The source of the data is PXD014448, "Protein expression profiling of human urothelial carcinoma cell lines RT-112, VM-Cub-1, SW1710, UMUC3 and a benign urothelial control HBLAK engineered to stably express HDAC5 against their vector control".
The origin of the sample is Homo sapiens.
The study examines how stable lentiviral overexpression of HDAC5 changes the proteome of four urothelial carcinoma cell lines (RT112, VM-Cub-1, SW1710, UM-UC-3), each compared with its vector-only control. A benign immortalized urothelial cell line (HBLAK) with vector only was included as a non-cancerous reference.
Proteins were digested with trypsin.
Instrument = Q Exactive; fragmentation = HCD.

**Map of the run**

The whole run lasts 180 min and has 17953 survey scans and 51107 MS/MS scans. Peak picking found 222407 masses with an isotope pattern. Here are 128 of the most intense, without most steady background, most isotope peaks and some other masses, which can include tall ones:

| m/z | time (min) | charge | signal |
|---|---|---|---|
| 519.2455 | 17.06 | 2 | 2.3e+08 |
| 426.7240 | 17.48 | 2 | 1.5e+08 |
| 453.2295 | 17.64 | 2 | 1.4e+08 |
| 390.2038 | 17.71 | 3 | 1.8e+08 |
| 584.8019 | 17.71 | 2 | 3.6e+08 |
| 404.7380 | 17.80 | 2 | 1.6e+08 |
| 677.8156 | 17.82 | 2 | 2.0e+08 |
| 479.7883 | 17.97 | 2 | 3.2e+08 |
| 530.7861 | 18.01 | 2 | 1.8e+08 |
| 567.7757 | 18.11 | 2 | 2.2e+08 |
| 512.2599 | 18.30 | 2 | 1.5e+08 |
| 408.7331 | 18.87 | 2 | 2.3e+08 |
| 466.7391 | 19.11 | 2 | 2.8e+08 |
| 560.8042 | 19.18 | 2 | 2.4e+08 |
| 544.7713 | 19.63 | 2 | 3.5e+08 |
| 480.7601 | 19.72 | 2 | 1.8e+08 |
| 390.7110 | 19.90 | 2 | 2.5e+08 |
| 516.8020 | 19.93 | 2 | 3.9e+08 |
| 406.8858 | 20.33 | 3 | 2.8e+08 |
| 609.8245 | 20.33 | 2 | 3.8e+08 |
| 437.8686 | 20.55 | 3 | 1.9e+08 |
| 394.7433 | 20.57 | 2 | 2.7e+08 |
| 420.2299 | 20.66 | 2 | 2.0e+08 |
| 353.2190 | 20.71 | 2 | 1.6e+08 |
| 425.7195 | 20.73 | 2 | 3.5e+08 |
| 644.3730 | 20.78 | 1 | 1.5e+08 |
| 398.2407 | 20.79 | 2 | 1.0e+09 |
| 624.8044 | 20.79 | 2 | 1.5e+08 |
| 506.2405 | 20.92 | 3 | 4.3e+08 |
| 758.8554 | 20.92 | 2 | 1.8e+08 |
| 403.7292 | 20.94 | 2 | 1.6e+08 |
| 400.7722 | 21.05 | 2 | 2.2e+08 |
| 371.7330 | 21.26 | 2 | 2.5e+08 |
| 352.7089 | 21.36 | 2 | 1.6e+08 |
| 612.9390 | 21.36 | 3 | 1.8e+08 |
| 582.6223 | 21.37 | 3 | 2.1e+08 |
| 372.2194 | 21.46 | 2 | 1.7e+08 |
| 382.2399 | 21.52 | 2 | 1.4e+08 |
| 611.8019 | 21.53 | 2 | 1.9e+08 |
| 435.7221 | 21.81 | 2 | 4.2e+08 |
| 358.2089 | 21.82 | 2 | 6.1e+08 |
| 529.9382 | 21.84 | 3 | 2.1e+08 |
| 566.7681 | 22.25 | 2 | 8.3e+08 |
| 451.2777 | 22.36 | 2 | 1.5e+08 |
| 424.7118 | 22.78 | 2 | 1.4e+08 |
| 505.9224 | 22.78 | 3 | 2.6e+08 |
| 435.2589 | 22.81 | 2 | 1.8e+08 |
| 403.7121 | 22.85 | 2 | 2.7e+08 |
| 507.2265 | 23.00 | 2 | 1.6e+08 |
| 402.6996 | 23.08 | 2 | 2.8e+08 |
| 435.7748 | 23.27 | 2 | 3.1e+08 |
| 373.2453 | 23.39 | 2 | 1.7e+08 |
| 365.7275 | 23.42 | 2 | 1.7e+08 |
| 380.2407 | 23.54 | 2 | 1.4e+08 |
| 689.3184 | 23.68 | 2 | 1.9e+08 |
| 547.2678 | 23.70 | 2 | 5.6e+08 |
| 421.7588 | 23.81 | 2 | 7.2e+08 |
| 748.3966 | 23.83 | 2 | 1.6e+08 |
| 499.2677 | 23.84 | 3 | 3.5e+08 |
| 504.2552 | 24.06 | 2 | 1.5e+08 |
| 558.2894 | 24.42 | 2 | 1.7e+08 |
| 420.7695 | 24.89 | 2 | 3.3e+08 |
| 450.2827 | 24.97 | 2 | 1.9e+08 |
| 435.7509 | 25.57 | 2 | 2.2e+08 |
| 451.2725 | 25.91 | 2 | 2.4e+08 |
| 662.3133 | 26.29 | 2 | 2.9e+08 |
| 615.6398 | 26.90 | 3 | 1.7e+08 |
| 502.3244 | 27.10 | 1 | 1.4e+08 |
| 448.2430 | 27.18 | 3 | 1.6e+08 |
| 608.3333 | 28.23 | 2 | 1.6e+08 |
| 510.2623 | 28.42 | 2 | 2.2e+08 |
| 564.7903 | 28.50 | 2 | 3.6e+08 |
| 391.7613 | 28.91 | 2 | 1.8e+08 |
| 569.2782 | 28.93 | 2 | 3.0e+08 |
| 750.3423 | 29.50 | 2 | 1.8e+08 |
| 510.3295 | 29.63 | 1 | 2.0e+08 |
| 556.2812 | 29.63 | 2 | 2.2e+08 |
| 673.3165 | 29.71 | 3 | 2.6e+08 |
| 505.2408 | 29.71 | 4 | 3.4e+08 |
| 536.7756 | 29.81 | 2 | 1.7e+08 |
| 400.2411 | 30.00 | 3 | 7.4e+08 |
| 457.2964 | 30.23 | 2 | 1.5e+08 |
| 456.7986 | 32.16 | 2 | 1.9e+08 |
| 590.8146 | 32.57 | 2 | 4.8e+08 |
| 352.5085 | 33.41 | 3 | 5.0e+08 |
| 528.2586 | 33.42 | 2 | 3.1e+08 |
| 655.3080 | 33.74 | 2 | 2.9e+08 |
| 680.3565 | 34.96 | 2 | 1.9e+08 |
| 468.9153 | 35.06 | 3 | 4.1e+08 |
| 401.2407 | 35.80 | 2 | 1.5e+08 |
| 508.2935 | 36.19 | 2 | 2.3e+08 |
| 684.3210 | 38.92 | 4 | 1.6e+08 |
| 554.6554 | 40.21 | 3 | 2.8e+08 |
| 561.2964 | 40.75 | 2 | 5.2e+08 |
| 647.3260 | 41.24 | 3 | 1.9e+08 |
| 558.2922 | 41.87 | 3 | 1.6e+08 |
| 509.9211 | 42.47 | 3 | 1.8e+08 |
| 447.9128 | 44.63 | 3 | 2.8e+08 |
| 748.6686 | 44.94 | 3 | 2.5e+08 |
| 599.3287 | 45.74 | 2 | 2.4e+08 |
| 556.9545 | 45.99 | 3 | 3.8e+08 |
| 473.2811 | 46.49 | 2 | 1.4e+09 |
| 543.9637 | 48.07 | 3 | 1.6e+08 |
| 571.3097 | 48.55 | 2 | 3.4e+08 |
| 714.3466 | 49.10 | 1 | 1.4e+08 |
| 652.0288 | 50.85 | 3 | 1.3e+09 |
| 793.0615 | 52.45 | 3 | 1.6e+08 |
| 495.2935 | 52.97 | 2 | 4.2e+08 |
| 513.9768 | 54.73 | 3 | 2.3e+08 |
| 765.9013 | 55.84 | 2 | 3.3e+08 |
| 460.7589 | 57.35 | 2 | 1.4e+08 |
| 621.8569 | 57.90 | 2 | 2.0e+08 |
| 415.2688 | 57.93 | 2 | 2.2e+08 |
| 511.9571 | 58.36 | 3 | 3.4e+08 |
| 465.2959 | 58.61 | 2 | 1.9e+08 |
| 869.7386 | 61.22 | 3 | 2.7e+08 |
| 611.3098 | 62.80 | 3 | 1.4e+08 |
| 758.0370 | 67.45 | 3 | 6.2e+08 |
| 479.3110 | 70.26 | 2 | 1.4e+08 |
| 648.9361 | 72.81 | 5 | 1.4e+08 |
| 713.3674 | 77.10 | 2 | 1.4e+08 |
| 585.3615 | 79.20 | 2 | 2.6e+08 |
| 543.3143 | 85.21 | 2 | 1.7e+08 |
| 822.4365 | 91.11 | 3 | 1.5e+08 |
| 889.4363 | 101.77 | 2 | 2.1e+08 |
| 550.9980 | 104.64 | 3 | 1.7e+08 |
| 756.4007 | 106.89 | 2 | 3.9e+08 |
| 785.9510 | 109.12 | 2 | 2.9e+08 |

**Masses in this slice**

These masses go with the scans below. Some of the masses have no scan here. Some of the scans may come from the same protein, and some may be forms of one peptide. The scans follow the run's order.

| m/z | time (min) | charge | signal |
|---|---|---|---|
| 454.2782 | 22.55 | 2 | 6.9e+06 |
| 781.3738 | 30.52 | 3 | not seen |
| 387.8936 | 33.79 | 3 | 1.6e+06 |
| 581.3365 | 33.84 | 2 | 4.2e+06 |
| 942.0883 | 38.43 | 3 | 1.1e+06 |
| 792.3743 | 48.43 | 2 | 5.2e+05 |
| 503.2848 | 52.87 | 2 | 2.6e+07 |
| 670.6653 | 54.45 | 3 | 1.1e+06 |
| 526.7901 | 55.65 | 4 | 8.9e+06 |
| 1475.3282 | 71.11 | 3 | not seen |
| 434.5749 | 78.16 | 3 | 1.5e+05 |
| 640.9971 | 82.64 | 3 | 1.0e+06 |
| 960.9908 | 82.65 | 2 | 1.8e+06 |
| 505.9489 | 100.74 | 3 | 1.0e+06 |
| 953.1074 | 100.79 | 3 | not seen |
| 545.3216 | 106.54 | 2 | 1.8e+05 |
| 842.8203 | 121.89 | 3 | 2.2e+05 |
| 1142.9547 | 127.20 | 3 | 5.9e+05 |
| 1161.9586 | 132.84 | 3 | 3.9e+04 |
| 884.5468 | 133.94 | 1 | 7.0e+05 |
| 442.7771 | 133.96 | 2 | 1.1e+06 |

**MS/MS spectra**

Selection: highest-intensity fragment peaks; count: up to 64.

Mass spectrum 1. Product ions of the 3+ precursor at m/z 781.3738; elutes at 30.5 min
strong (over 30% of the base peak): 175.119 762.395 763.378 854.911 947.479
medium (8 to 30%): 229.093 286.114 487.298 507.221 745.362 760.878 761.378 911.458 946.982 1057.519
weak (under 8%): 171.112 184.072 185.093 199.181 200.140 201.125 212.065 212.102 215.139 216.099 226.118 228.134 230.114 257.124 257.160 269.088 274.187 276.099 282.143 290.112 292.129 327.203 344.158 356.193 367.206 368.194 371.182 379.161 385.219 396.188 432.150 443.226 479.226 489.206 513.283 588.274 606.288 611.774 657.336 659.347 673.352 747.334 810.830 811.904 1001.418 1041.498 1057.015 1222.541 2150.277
Matched peaks: 175.119 -> y1 +R, 487.298 -> y5, 659.347 -> y7 +GD, 760.878 -> y14++, 854.911 -> y16++ +ST, 911.458 -> y17++ +I, 946.982 -> y18++ +A, 1057.015 -> y20++ +GY, 229.093 -> b2 +NN, 286.114 -> b3 +G, 212.065 -> b2-NH3, 269.088 -> b3-NH3, 432.150 -> b4-NH3, 171.112 -> int(GI), 201.125 -> int(IS), 292.129 -> int(QY), 761.378 -> y14++ isotope, 947.479 -> y18++ isotope, 1057.519 -> y20++ isotope
Call: NNGYAISTPTSEQYRGDGIAAR selected as M+1
Probability: 0.85
From: 2-oxoisovalerate dehydrogenase subunit alpha, mitochondrial (BCKDHA, P12694)

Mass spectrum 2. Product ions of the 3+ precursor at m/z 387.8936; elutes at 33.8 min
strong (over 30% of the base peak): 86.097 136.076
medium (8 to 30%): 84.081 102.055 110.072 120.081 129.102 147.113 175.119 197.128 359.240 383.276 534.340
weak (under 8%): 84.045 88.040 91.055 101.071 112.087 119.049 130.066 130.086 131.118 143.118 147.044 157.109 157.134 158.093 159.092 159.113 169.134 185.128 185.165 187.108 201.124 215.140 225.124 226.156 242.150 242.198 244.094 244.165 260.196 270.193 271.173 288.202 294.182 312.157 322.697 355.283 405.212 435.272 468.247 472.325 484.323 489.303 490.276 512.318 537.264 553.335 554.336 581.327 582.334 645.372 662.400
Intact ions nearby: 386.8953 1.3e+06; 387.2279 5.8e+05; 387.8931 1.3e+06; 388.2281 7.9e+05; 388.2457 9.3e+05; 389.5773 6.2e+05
Matched peaks: 147.113 -> y1 +K, 294.182 -> y2 +F, 537.264 -> y4 +DQ, 270.193 -> b2 +RI, 383.276 -> b3 +L, 512.318 -> b4 +E, 129.102 -> y1-H2O, 130.086 -> y1-NH3, 405.212 -> y3-NH3, 242.198 -> a2, 355.283 -> a3, 484.323 -> a4, 84.045 -> immonium E-H2O, 84.081 -> immonium K-NH3, 86.097 -> immonium L/I, 88.040 -> immonium D, 101.071 -> immonium Q, 102.055 -> immonium E, 112.087 -> immonium R-NH3, 120.081 -> immonium F
Call: RILELDQFK
Probability: 0.99
From: X-ray repair cross-complementing protein 6 (XRCC6, P12956)

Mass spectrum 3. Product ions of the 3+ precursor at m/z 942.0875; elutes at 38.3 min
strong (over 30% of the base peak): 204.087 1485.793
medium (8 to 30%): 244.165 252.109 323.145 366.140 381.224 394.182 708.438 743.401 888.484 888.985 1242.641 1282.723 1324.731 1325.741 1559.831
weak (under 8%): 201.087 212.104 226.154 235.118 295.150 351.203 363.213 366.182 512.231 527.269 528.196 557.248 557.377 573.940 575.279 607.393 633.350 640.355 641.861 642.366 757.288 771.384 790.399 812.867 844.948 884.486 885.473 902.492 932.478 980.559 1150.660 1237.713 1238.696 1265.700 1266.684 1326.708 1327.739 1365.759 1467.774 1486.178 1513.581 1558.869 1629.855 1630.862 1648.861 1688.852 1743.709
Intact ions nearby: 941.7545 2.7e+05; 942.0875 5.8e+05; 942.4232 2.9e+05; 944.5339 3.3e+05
Matched peaks: 244.165 -> y2 +PK, 381.224 -> y3 +H, 607.393 -> y5 +LI, 708.438 -> y6 +T, 201.087 -> b2 +AE, 575.279 -> b5 +FNI, 902.492 -> b8 +TLI, 226.154 -> y2-H2O, 363.213 -> y3-H2O, 884.486 -> b8-H2O, 885.473 -> b8-NH3, 204.087 -> HexNAc oxonium, 366.140 -> HexHexNAc oxonium, 528.196 -> Hex2HexNAc oxonium, 641.861 -> Y0++, 743.401 -> Y1++, 844.948 -> Y2++, 1282.723 -> Y0, 1485.793 -> Y1, 1688.852 -> Y2, 235.118 -> int(HP), 642.366 -> Y0++ isotope
Call: AEFNITLIHPK plus an N-glycan near 1541 Da; its composition is open, taking the precursor as the M+1 isotope peak
Probability: 0.90
From: Aminopeptidase N (ANPEP, P15144)

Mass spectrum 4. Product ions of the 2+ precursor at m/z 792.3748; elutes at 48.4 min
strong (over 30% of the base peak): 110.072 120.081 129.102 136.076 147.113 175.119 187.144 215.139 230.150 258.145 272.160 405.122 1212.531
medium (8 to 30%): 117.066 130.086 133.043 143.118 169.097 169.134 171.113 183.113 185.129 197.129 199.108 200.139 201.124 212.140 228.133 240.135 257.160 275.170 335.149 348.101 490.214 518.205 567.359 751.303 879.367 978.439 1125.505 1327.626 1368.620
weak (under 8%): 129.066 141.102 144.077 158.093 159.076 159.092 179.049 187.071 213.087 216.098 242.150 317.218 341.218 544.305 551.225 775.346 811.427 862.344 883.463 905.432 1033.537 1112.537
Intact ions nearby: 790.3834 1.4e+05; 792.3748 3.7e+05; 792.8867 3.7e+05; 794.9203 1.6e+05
Matched peaks: 175.119 -> y1 +R, 335.149 -> y2 +C[Carbamidomethyl], 551.225 -> y4 +SE, 751.303 -> y6 +AE, 879.367 -> y7 +Q, 978.439 -> y8 +V, 1125.505 -> y9 +F, 1212.531 -> y10 +S, 1368.620 -> y12 +GV, 215.139 -> b2 +TL, 272.160 -> b3 +G, 158.093 -> y1-NH3, 862.344 -> y7-NH3, 197.129 -> b2-H2O, 187.144 -> a2, 120.081 -> immonium F, 133.043 -> immonium C(cam)
Call: TLGVSFVQAESEC[Carbamidomethyl]R selected as M+1
Probability: 0.90
From: Coiled-coil domain-containing protein 22 (CCDC22, O60826)

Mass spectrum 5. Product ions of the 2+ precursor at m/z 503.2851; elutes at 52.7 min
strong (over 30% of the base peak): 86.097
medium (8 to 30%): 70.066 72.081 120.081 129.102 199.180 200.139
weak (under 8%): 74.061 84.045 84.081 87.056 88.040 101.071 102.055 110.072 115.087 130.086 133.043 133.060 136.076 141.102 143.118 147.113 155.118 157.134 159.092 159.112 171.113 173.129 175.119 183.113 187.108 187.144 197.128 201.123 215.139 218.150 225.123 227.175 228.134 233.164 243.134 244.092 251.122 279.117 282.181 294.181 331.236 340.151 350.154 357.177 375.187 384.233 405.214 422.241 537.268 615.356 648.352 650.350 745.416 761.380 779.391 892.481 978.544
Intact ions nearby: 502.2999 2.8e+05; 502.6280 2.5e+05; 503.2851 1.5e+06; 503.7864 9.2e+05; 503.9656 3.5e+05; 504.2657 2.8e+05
Against scan 2, the neutral mass is about 156.10 Da lighter. Recurring here: that scan's y1, y2 and y4. Shifted by that mass: that scan's b3 to 227.175 (b2 here).
Matched peaks: 147.113 -> y1 +K, 294.181 -> y2 +F, 422.241 -> y3 +Q, 537.268 -> y4 +D, 650.350 -> y5 +L, 779.391 -> y6 +E, 892.481 -> y7 +L, 227.175 -> b2 +IL, 129.102 -> y1-H2O, 130.086 -> y1-NH3, 405.214 -> y3-NH3, 761.380 -> y6-H2O, 199.180 -> a2, 215.139 -> int(LE-CO), 225.123 -> int(LE-H2O), 243.134 -> int(LE), 244.092 -> int(DQ), 357.177 -> int(LDQ), 84.045 -> immonium E-H2O, 84.081 -> immonium K-NH3, 86.097 -> immonium L/I, 88.040 -> immonium D, 101.071 -> immonium Q, 102.055 -> immonium E, 120.081 -> immonium F
Call: ILELDQFK
Probability: 0.98
From: X-ray repair cross-complementing protein 6 (XRCC6, P12956)

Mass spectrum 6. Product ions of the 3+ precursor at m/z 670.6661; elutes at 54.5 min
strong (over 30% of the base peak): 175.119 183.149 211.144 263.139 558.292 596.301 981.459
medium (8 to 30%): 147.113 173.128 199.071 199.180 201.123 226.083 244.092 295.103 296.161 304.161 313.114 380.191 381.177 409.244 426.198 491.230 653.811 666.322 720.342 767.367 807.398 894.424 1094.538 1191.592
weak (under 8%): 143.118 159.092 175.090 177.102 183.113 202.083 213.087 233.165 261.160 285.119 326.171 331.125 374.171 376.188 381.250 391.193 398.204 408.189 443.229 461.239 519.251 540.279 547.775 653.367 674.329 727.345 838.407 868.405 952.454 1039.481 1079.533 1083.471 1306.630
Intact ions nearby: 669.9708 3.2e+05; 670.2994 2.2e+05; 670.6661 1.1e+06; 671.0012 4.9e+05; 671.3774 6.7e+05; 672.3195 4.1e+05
Matched peaks: 175.119 -> y1 +R, 304.161 -> y2 +E, 807.398 -> y7, 894.424 -> y8 +S, 981.459 -> y9 +S, 491.230 -> y9++, 1094.538 -> y10 +L, 547.775 -> y10++, 1191.592 -> y11 +P, 596.301 -> y11++, 1306.630 -> y12 +D, 653.811 -> y12++, 727.345 -> y13++ +F, 244.092 -> b2 +EN, 331.125 -> b3 +S, 226.083 -> b2-H2O, 313.114 -> b3-H2O, 426.198 -> b4-H2O, 326.171 -> int(DPL), 376.188 -> int(LFD)
Call: ENSLLFDPLSSSSSNKER
Probability: 0.99
From: Aminopeptidase N (ANPEP, P15144)

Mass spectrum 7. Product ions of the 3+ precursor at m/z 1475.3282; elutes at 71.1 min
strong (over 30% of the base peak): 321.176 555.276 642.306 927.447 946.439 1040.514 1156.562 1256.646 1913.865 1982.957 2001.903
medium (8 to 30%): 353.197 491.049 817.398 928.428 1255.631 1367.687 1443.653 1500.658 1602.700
Matched peaks: -
Call: no confident match

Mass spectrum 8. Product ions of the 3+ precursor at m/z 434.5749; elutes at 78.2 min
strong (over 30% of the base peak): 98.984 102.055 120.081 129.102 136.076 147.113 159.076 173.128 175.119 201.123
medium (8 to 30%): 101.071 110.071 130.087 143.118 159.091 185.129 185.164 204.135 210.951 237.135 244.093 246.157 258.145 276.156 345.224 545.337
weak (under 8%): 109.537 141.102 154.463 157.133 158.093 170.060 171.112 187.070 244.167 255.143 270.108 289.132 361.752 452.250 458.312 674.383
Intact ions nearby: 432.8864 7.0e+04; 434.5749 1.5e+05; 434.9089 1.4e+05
Matched peaks: 175.119 -> y1 +R, 246.157 -> y2 +A, 345.224 -> y3 +V, 458.312 -> y4 +L, 545.337 -> y5 +S, 674.383 -> y6 +E, 201.123 -> b2 +TV, 158.093 -> y1-NH3, 173.128 -> a2, 101.071 -> immonium Q, 102.055 -> immonium E
Call: TVQDALESLVAR
Probability: 0.99
From: Ubiquitin carboxyl-terminal hydrolase 10 (USP10, Q14694)

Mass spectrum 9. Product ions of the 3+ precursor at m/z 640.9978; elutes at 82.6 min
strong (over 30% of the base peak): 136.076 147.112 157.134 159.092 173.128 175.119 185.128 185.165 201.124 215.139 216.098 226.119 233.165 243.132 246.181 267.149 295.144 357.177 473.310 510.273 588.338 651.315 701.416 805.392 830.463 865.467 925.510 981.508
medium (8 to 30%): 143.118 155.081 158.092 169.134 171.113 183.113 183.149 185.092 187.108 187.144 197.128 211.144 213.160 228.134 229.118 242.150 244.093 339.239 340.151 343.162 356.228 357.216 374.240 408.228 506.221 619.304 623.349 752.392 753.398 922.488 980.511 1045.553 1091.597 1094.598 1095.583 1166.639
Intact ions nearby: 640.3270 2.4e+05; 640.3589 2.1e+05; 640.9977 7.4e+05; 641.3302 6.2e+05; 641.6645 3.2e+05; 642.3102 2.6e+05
Matched peaks: 147.112 -> y1 +K, 246.181 -> y2 +V, 374.240 -> y3 +Q, 473.310 -> y4 +V, 588.338 -> y5 +D, 701.416 -> y6 +L, 830.463 -> y7 +E, 1045.553 -> y9 +SQ, 295.144 -> b2 +FF, 408.228 -> b3 +L, 651.315 -> b5 +QD, 356.228 -> y3-H2O, 357.216 -> y3-NH3, 267.149 -> a2, 343.162 -> int(DVQ), 357.177 -> int(LQD)
Call: FFLQDPQSQELDVQVK
Probability: 0.99
From: Extended synaptotagmin-1 (ESYT1, Q9BSJ8)

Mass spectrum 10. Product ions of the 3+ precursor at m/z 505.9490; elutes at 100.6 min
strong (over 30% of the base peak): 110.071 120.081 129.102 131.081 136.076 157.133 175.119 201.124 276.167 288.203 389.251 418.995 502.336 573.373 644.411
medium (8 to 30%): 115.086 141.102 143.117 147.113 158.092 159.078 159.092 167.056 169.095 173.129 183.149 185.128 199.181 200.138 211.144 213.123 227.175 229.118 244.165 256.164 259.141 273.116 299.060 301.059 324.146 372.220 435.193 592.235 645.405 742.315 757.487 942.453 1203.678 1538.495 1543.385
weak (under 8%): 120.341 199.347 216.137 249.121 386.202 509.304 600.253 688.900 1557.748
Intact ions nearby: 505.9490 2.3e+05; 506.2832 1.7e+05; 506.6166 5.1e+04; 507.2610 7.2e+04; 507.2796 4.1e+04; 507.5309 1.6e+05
Matched peaks: 175.119 -> y1 +R, 276.167 -> y2 +T, 389.251 -> y3 +L, 502.336 -> y4 +I, 573.373 -> y5 +A, 644.411 -> y6 +A, 757.487 -> y7 +L, 159.078 -> b2 +SA, 273.116 -> b3 +N, 386.202 -> b4 +L, 158.092 -> y1-NH3, 259.141 -> y2-NH3, 372.220 -> y3-NH3, 600.253 -> b6-NH3, 742.315 -> b8-NH3, 131.081 -> a2, 157.133 -> int(AL-CO), 185.128 -> int(AL), 199.181 -> int(IL-CO), 227.175 -> int(IL), 256.164 -> int(AAL)
Call: SANLC[Carbamidomethyl]AAALAAILTR
Probability: 0.99
From: Hexokinase HKDC1 (HKDC1, Q2TB90)

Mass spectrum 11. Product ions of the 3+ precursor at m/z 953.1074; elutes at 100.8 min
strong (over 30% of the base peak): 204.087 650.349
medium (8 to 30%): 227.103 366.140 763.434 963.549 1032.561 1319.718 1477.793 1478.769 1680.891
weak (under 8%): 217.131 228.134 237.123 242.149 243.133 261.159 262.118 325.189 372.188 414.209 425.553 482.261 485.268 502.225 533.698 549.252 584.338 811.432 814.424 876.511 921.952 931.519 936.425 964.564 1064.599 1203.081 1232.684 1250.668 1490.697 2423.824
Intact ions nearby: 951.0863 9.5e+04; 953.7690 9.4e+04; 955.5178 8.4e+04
Matched peaks: 482.261 -> y4, 650.349 -> y6 +PA, 763.434 -> y7 +L, 876.511 -> y8 +L, 963.549 -> y9 +S, 1064.599 -> y10 +T, 1250.668 -> y11 +W, 228.134 -> b2 +LN, 414.209 -> b3 +W, 811.432 -> b7-NH3, 204.087 -> HexNAc oxonium, 366.140 -> HexHexNAc oxonium, 1477.793 -> Y0, 1680.891 -> Y1
Call: LNWTSLLPASFTK with an N-glycan of about 1378 Da, composition not settled, taking the precursor as the M+1 isotope peak
Probability: 0.90
From: Neutral cholesterol ester hydrolase 1 (NCEH1, Q6PIU2)

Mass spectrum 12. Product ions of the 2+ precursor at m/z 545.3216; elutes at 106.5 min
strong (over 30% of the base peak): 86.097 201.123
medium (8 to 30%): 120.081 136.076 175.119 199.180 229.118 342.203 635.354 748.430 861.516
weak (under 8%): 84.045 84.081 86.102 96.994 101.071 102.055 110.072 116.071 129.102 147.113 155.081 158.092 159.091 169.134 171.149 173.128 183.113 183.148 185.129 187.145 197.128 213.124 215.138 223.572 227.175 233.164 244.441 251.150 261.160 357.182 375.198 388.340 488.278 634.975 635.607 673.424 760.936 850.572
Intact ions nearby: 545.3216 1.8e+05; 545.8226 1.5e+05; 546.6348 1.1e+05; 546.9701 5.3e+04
Matched peaks: 175.119 -> y1 +R, 375.198 -> y3 +AE, 488.278 -> y4 +L, 635.354 -> y5 +F, 748.430 -> y6 +L, 861.516 -> y7 +L, 229.118 -> b2 +DL, 342.203 -> b3 +L, 158.092 -> y1-NH3, 357.182 -> y3-H2O, 201.123 -> a2, 185.129 -> int(LA), 199.180 -> int(LL-CO), 227.175 -> int(LL), 233.164 -> int(LF-CO), 261.160 -> int(LF), 84.045 -> immonium E-H2O, 86.097 -> immonium L/I, 102.055 -> immonium E, 120.081 -> immonium F
Call: DLLLFLAER
Probability: 0.99
From: Coiled-coil domain-containing protein 22 (CCDC22, O60826)

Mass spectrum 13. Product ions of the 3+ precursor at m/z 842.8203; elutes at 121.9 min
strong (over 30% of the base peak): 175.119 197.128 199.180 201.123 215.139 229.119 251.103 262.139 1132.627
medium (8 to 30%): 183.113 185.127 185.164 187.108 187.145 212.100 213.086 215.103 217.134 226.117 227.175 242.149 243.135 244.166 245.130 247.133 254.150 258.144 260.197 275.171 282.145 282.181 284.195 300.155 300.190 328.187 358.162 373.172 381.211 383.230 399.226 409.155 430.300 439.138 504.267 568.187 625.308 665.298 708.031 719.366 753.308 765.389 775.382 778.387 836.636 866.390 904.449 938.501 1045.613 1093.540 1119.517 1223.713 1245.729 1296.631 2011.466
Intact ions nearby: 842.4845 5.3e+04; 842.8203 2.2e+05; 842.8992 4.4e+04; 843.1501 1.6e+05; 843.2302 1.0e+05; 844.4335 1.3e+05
Matched peaks: -
Call: unidentified

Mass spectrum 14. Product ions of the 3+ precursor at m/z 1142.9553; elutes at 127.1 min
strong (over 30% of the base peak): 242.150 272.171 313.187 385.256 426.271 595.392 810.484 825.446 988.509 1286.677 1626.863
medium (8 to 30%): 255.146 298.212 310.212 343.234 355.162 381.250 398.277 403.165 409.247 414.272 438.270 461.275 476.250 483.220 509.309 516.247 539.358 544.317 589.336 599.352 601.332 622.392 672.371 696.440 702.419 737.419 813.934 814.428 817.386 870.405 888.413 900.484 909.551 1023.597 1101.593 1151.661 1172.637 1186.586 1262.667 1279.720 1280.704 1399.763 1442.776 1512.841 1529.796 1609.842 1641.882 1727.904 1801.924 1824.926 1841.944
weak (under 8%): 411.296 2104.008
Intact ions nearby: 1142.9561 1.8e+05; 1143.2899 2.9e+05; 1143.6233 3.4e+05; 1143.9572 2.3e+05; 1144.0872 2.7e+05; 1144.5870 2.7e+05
Matched peaks: 272.171 -> y2 +PR, 385.256 -> y3 +L, 595.392 -> y5 +PI, 696.440 -> y6 +T, 810.484 -> y7 +N, 909.551 -> y8 +V, 1023.597 -> y9 +N, 1151.661 -> y10 +Q, 1279.720 -> y11 +Q, 1442.776 -> y12 +Y, 1529.796 -> y13 +S, 1626.863 -> y14 +P, 813.934 -> y14++, 1727.904 -> y15 +T, 1841.944 -> y16 +N, 242.150 -> b2 +LQ, 313.187 -> b3 +A, 426.271 -> b4 +L, 539.358 -> b5 +I, 702.419 -> b6 +Y, 255.146 -> y2-NH3, 1609.842 -> y14-NH3, 1824.926 -> y16-NH3, 409.247 -> b4-NH3, 398.277 -> a4, 298.212 -> int(ALI), 310.212 -> int(PVL), 438.270 -> int(PVLQ), 461.275 -> int(ALIY), 509.309 -> int(PVLQA), 622.392 -> int(PVLQAL)
Call: LQALIYPVLQALDFNTPSYQQNVNTPILPR
Probability: 0.99
From: Neutral cholesterol ester hydrolase 1 (NCEH1, Q6PIU2)

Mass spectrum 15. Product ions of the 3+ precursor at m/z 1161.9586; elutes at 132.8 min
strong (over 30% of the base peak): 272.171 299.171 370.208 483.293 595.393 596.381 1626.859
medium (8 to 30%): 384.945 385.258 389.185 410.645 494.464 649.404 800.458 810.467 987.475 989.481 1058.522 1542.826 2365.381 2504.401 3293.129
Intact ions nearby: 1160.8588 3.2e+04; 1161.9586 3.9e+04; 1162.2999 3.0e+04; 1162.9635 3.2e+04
Matched peaks: 272.171 -> y2 +PR, 385.258 -> y3 +L, 595.393 -> y5 +PI, 1626.859 -> y14, 299.171 -> b2 +[Carbamidomethyl]-LQ, 370.208 -> b3 +A, 483.293 -> b4 +L, 596.381 -> b5 +I
Call: [Carbamidomethyl]-LQALIYPVLQALDFNTPSYQQNVNTPILPR
Probability: 0.40
From: Neutral cholesterol ester hydrolase 1 (NCEH1, Q6PIU2), if the peptide is right

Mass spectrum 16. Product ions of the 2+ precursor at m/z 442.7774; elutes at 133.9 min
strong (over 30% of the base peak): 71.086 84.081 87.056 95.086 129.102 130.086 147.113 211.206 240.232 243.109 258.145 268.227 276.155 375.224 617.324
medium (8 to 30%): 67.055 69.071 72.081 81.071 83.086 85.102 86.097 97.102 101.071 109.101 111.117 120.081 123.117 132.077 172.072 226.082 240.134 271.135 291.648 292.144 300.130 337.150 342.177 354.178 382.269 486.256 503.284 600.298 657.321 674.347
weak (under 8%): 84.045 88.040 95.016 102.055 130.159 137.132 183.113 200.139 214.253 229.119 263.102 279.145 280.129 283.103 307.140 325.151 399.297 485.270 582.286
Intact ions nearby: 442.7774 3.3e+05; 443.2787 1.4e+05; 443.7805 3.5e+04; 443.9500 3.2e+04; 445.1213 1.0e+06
Matched peaks: 147.113 -> y1 +K, 276.155 -> y2 +E, 375.224 -> y3 +V, 129.102 -> y1-H2O, 130.086 -> y1-NH3, 258.145 -> y2-H2O, 183.113 -> b2-H2O, 72.081 -> immonium V, 84.045 -> immonium E-H2O, 84.081 -> immonium K-NH3, 86.097 -> immonium L/I, 102.055 -> immonium E
Call: TVPLVVEK
Probability: 0.90
From: Unconventional myosin-IXa (MYO9A, B2RTY4)

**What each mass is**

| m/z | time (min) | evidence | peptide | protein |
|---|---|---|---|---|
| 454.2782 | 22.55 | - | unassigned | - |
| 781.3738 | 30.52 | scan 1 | NNGYAISTPTSEQYRGDGIAAR selected as M+1 | BCKDHA |
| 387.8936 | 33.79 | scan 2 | RILELDQFK | XRCC6 |
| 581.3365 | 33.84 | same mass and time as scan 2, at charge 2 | RILELDQFK | XRCC6 |
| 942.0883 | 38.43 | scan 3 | AEFNITLIHPK, glycosylated (about 1541 Da of glycan, composition uncertain), taking the precursor as the M+1 isotope peak | ANPEP |
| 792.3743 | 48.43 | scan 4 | TLGVSFVQAESEC[Carbamidomethyl]R selected as M+1 | CCDC22 |
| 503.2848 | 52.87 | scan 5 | ILELDQFK | XRCC6 |
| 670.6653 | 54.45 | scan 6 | ENSLLFDPLSSSSSNKER | ANPEP |
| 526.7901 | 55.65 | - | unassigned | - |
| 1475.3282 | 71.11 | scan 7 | unassigned | - |
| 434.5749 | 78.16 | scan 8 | TVQDALESLVAR | USP10 |
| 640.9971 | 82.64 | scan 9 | FFLQDPQSQELDVQVK | ESYT1 |
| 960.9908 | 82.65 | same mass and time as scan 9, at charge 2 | FFLQDPQSQELDVQVK | ESYT1 |
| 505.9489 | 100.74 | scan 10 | SANLC[Carbamidomethyl]AAALAAILTR | HKDC1 |
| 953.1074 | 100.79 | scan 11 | LNWTSLLPASFTK with an N-glycan of about 1378 Da, composition not settled, taking the precursor as the M+1 isotope peak | NCEH1 |
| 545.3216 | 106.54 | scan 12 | DLLLFLAER | CCDC22 |
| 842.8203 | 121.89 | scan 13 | unassigned | - |
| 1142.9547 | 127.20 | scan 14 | LQALIYPVLQALDFNTPSYQQNVNTPILPR | NCEH1 |
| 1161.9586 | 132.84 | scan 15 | [Carbamidomethyl]-LQALIYPVLQALDFNTPSYQQNVNTPILPR (only a guess) | NCEH1, if the peptide is right |
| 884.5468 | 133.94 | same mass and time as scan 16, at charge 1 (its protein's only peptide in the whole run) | TVPLVVEK | MYO9A (rests on one peptide) |
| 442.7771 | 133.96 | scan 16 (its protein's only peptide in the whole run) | TVPLVVEK | MYO9A (rests on one peptide) |

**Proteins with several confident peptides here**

- Scans 2 and 5: 2 peptides of X-ray repair cross-complementing protein 6 (XRCC6, P12956). These scans cover residues 115-123 of its 609 residues.
- Scans 3 and 6: 2 peptides of Aminopeptidase N (ANPEP, P15144). These scans cover residues 231-241 and 364-381 of its 967 residues.
- Scans 4 and 12: 2 peptides of Coiled-coil domain-containing protein 22 (CCDC22, O60826). These scans cover residues 99-107 and 357-370 of its 627 residues.
- Scans 11 and 14: 2 peptides of Neutral cholesterol ester hydrolase 1 (NCEH1, Q6PIU2). These scans cover residues 216-245 and 286-298 of its 408 residues. Scan 15 may belong here too.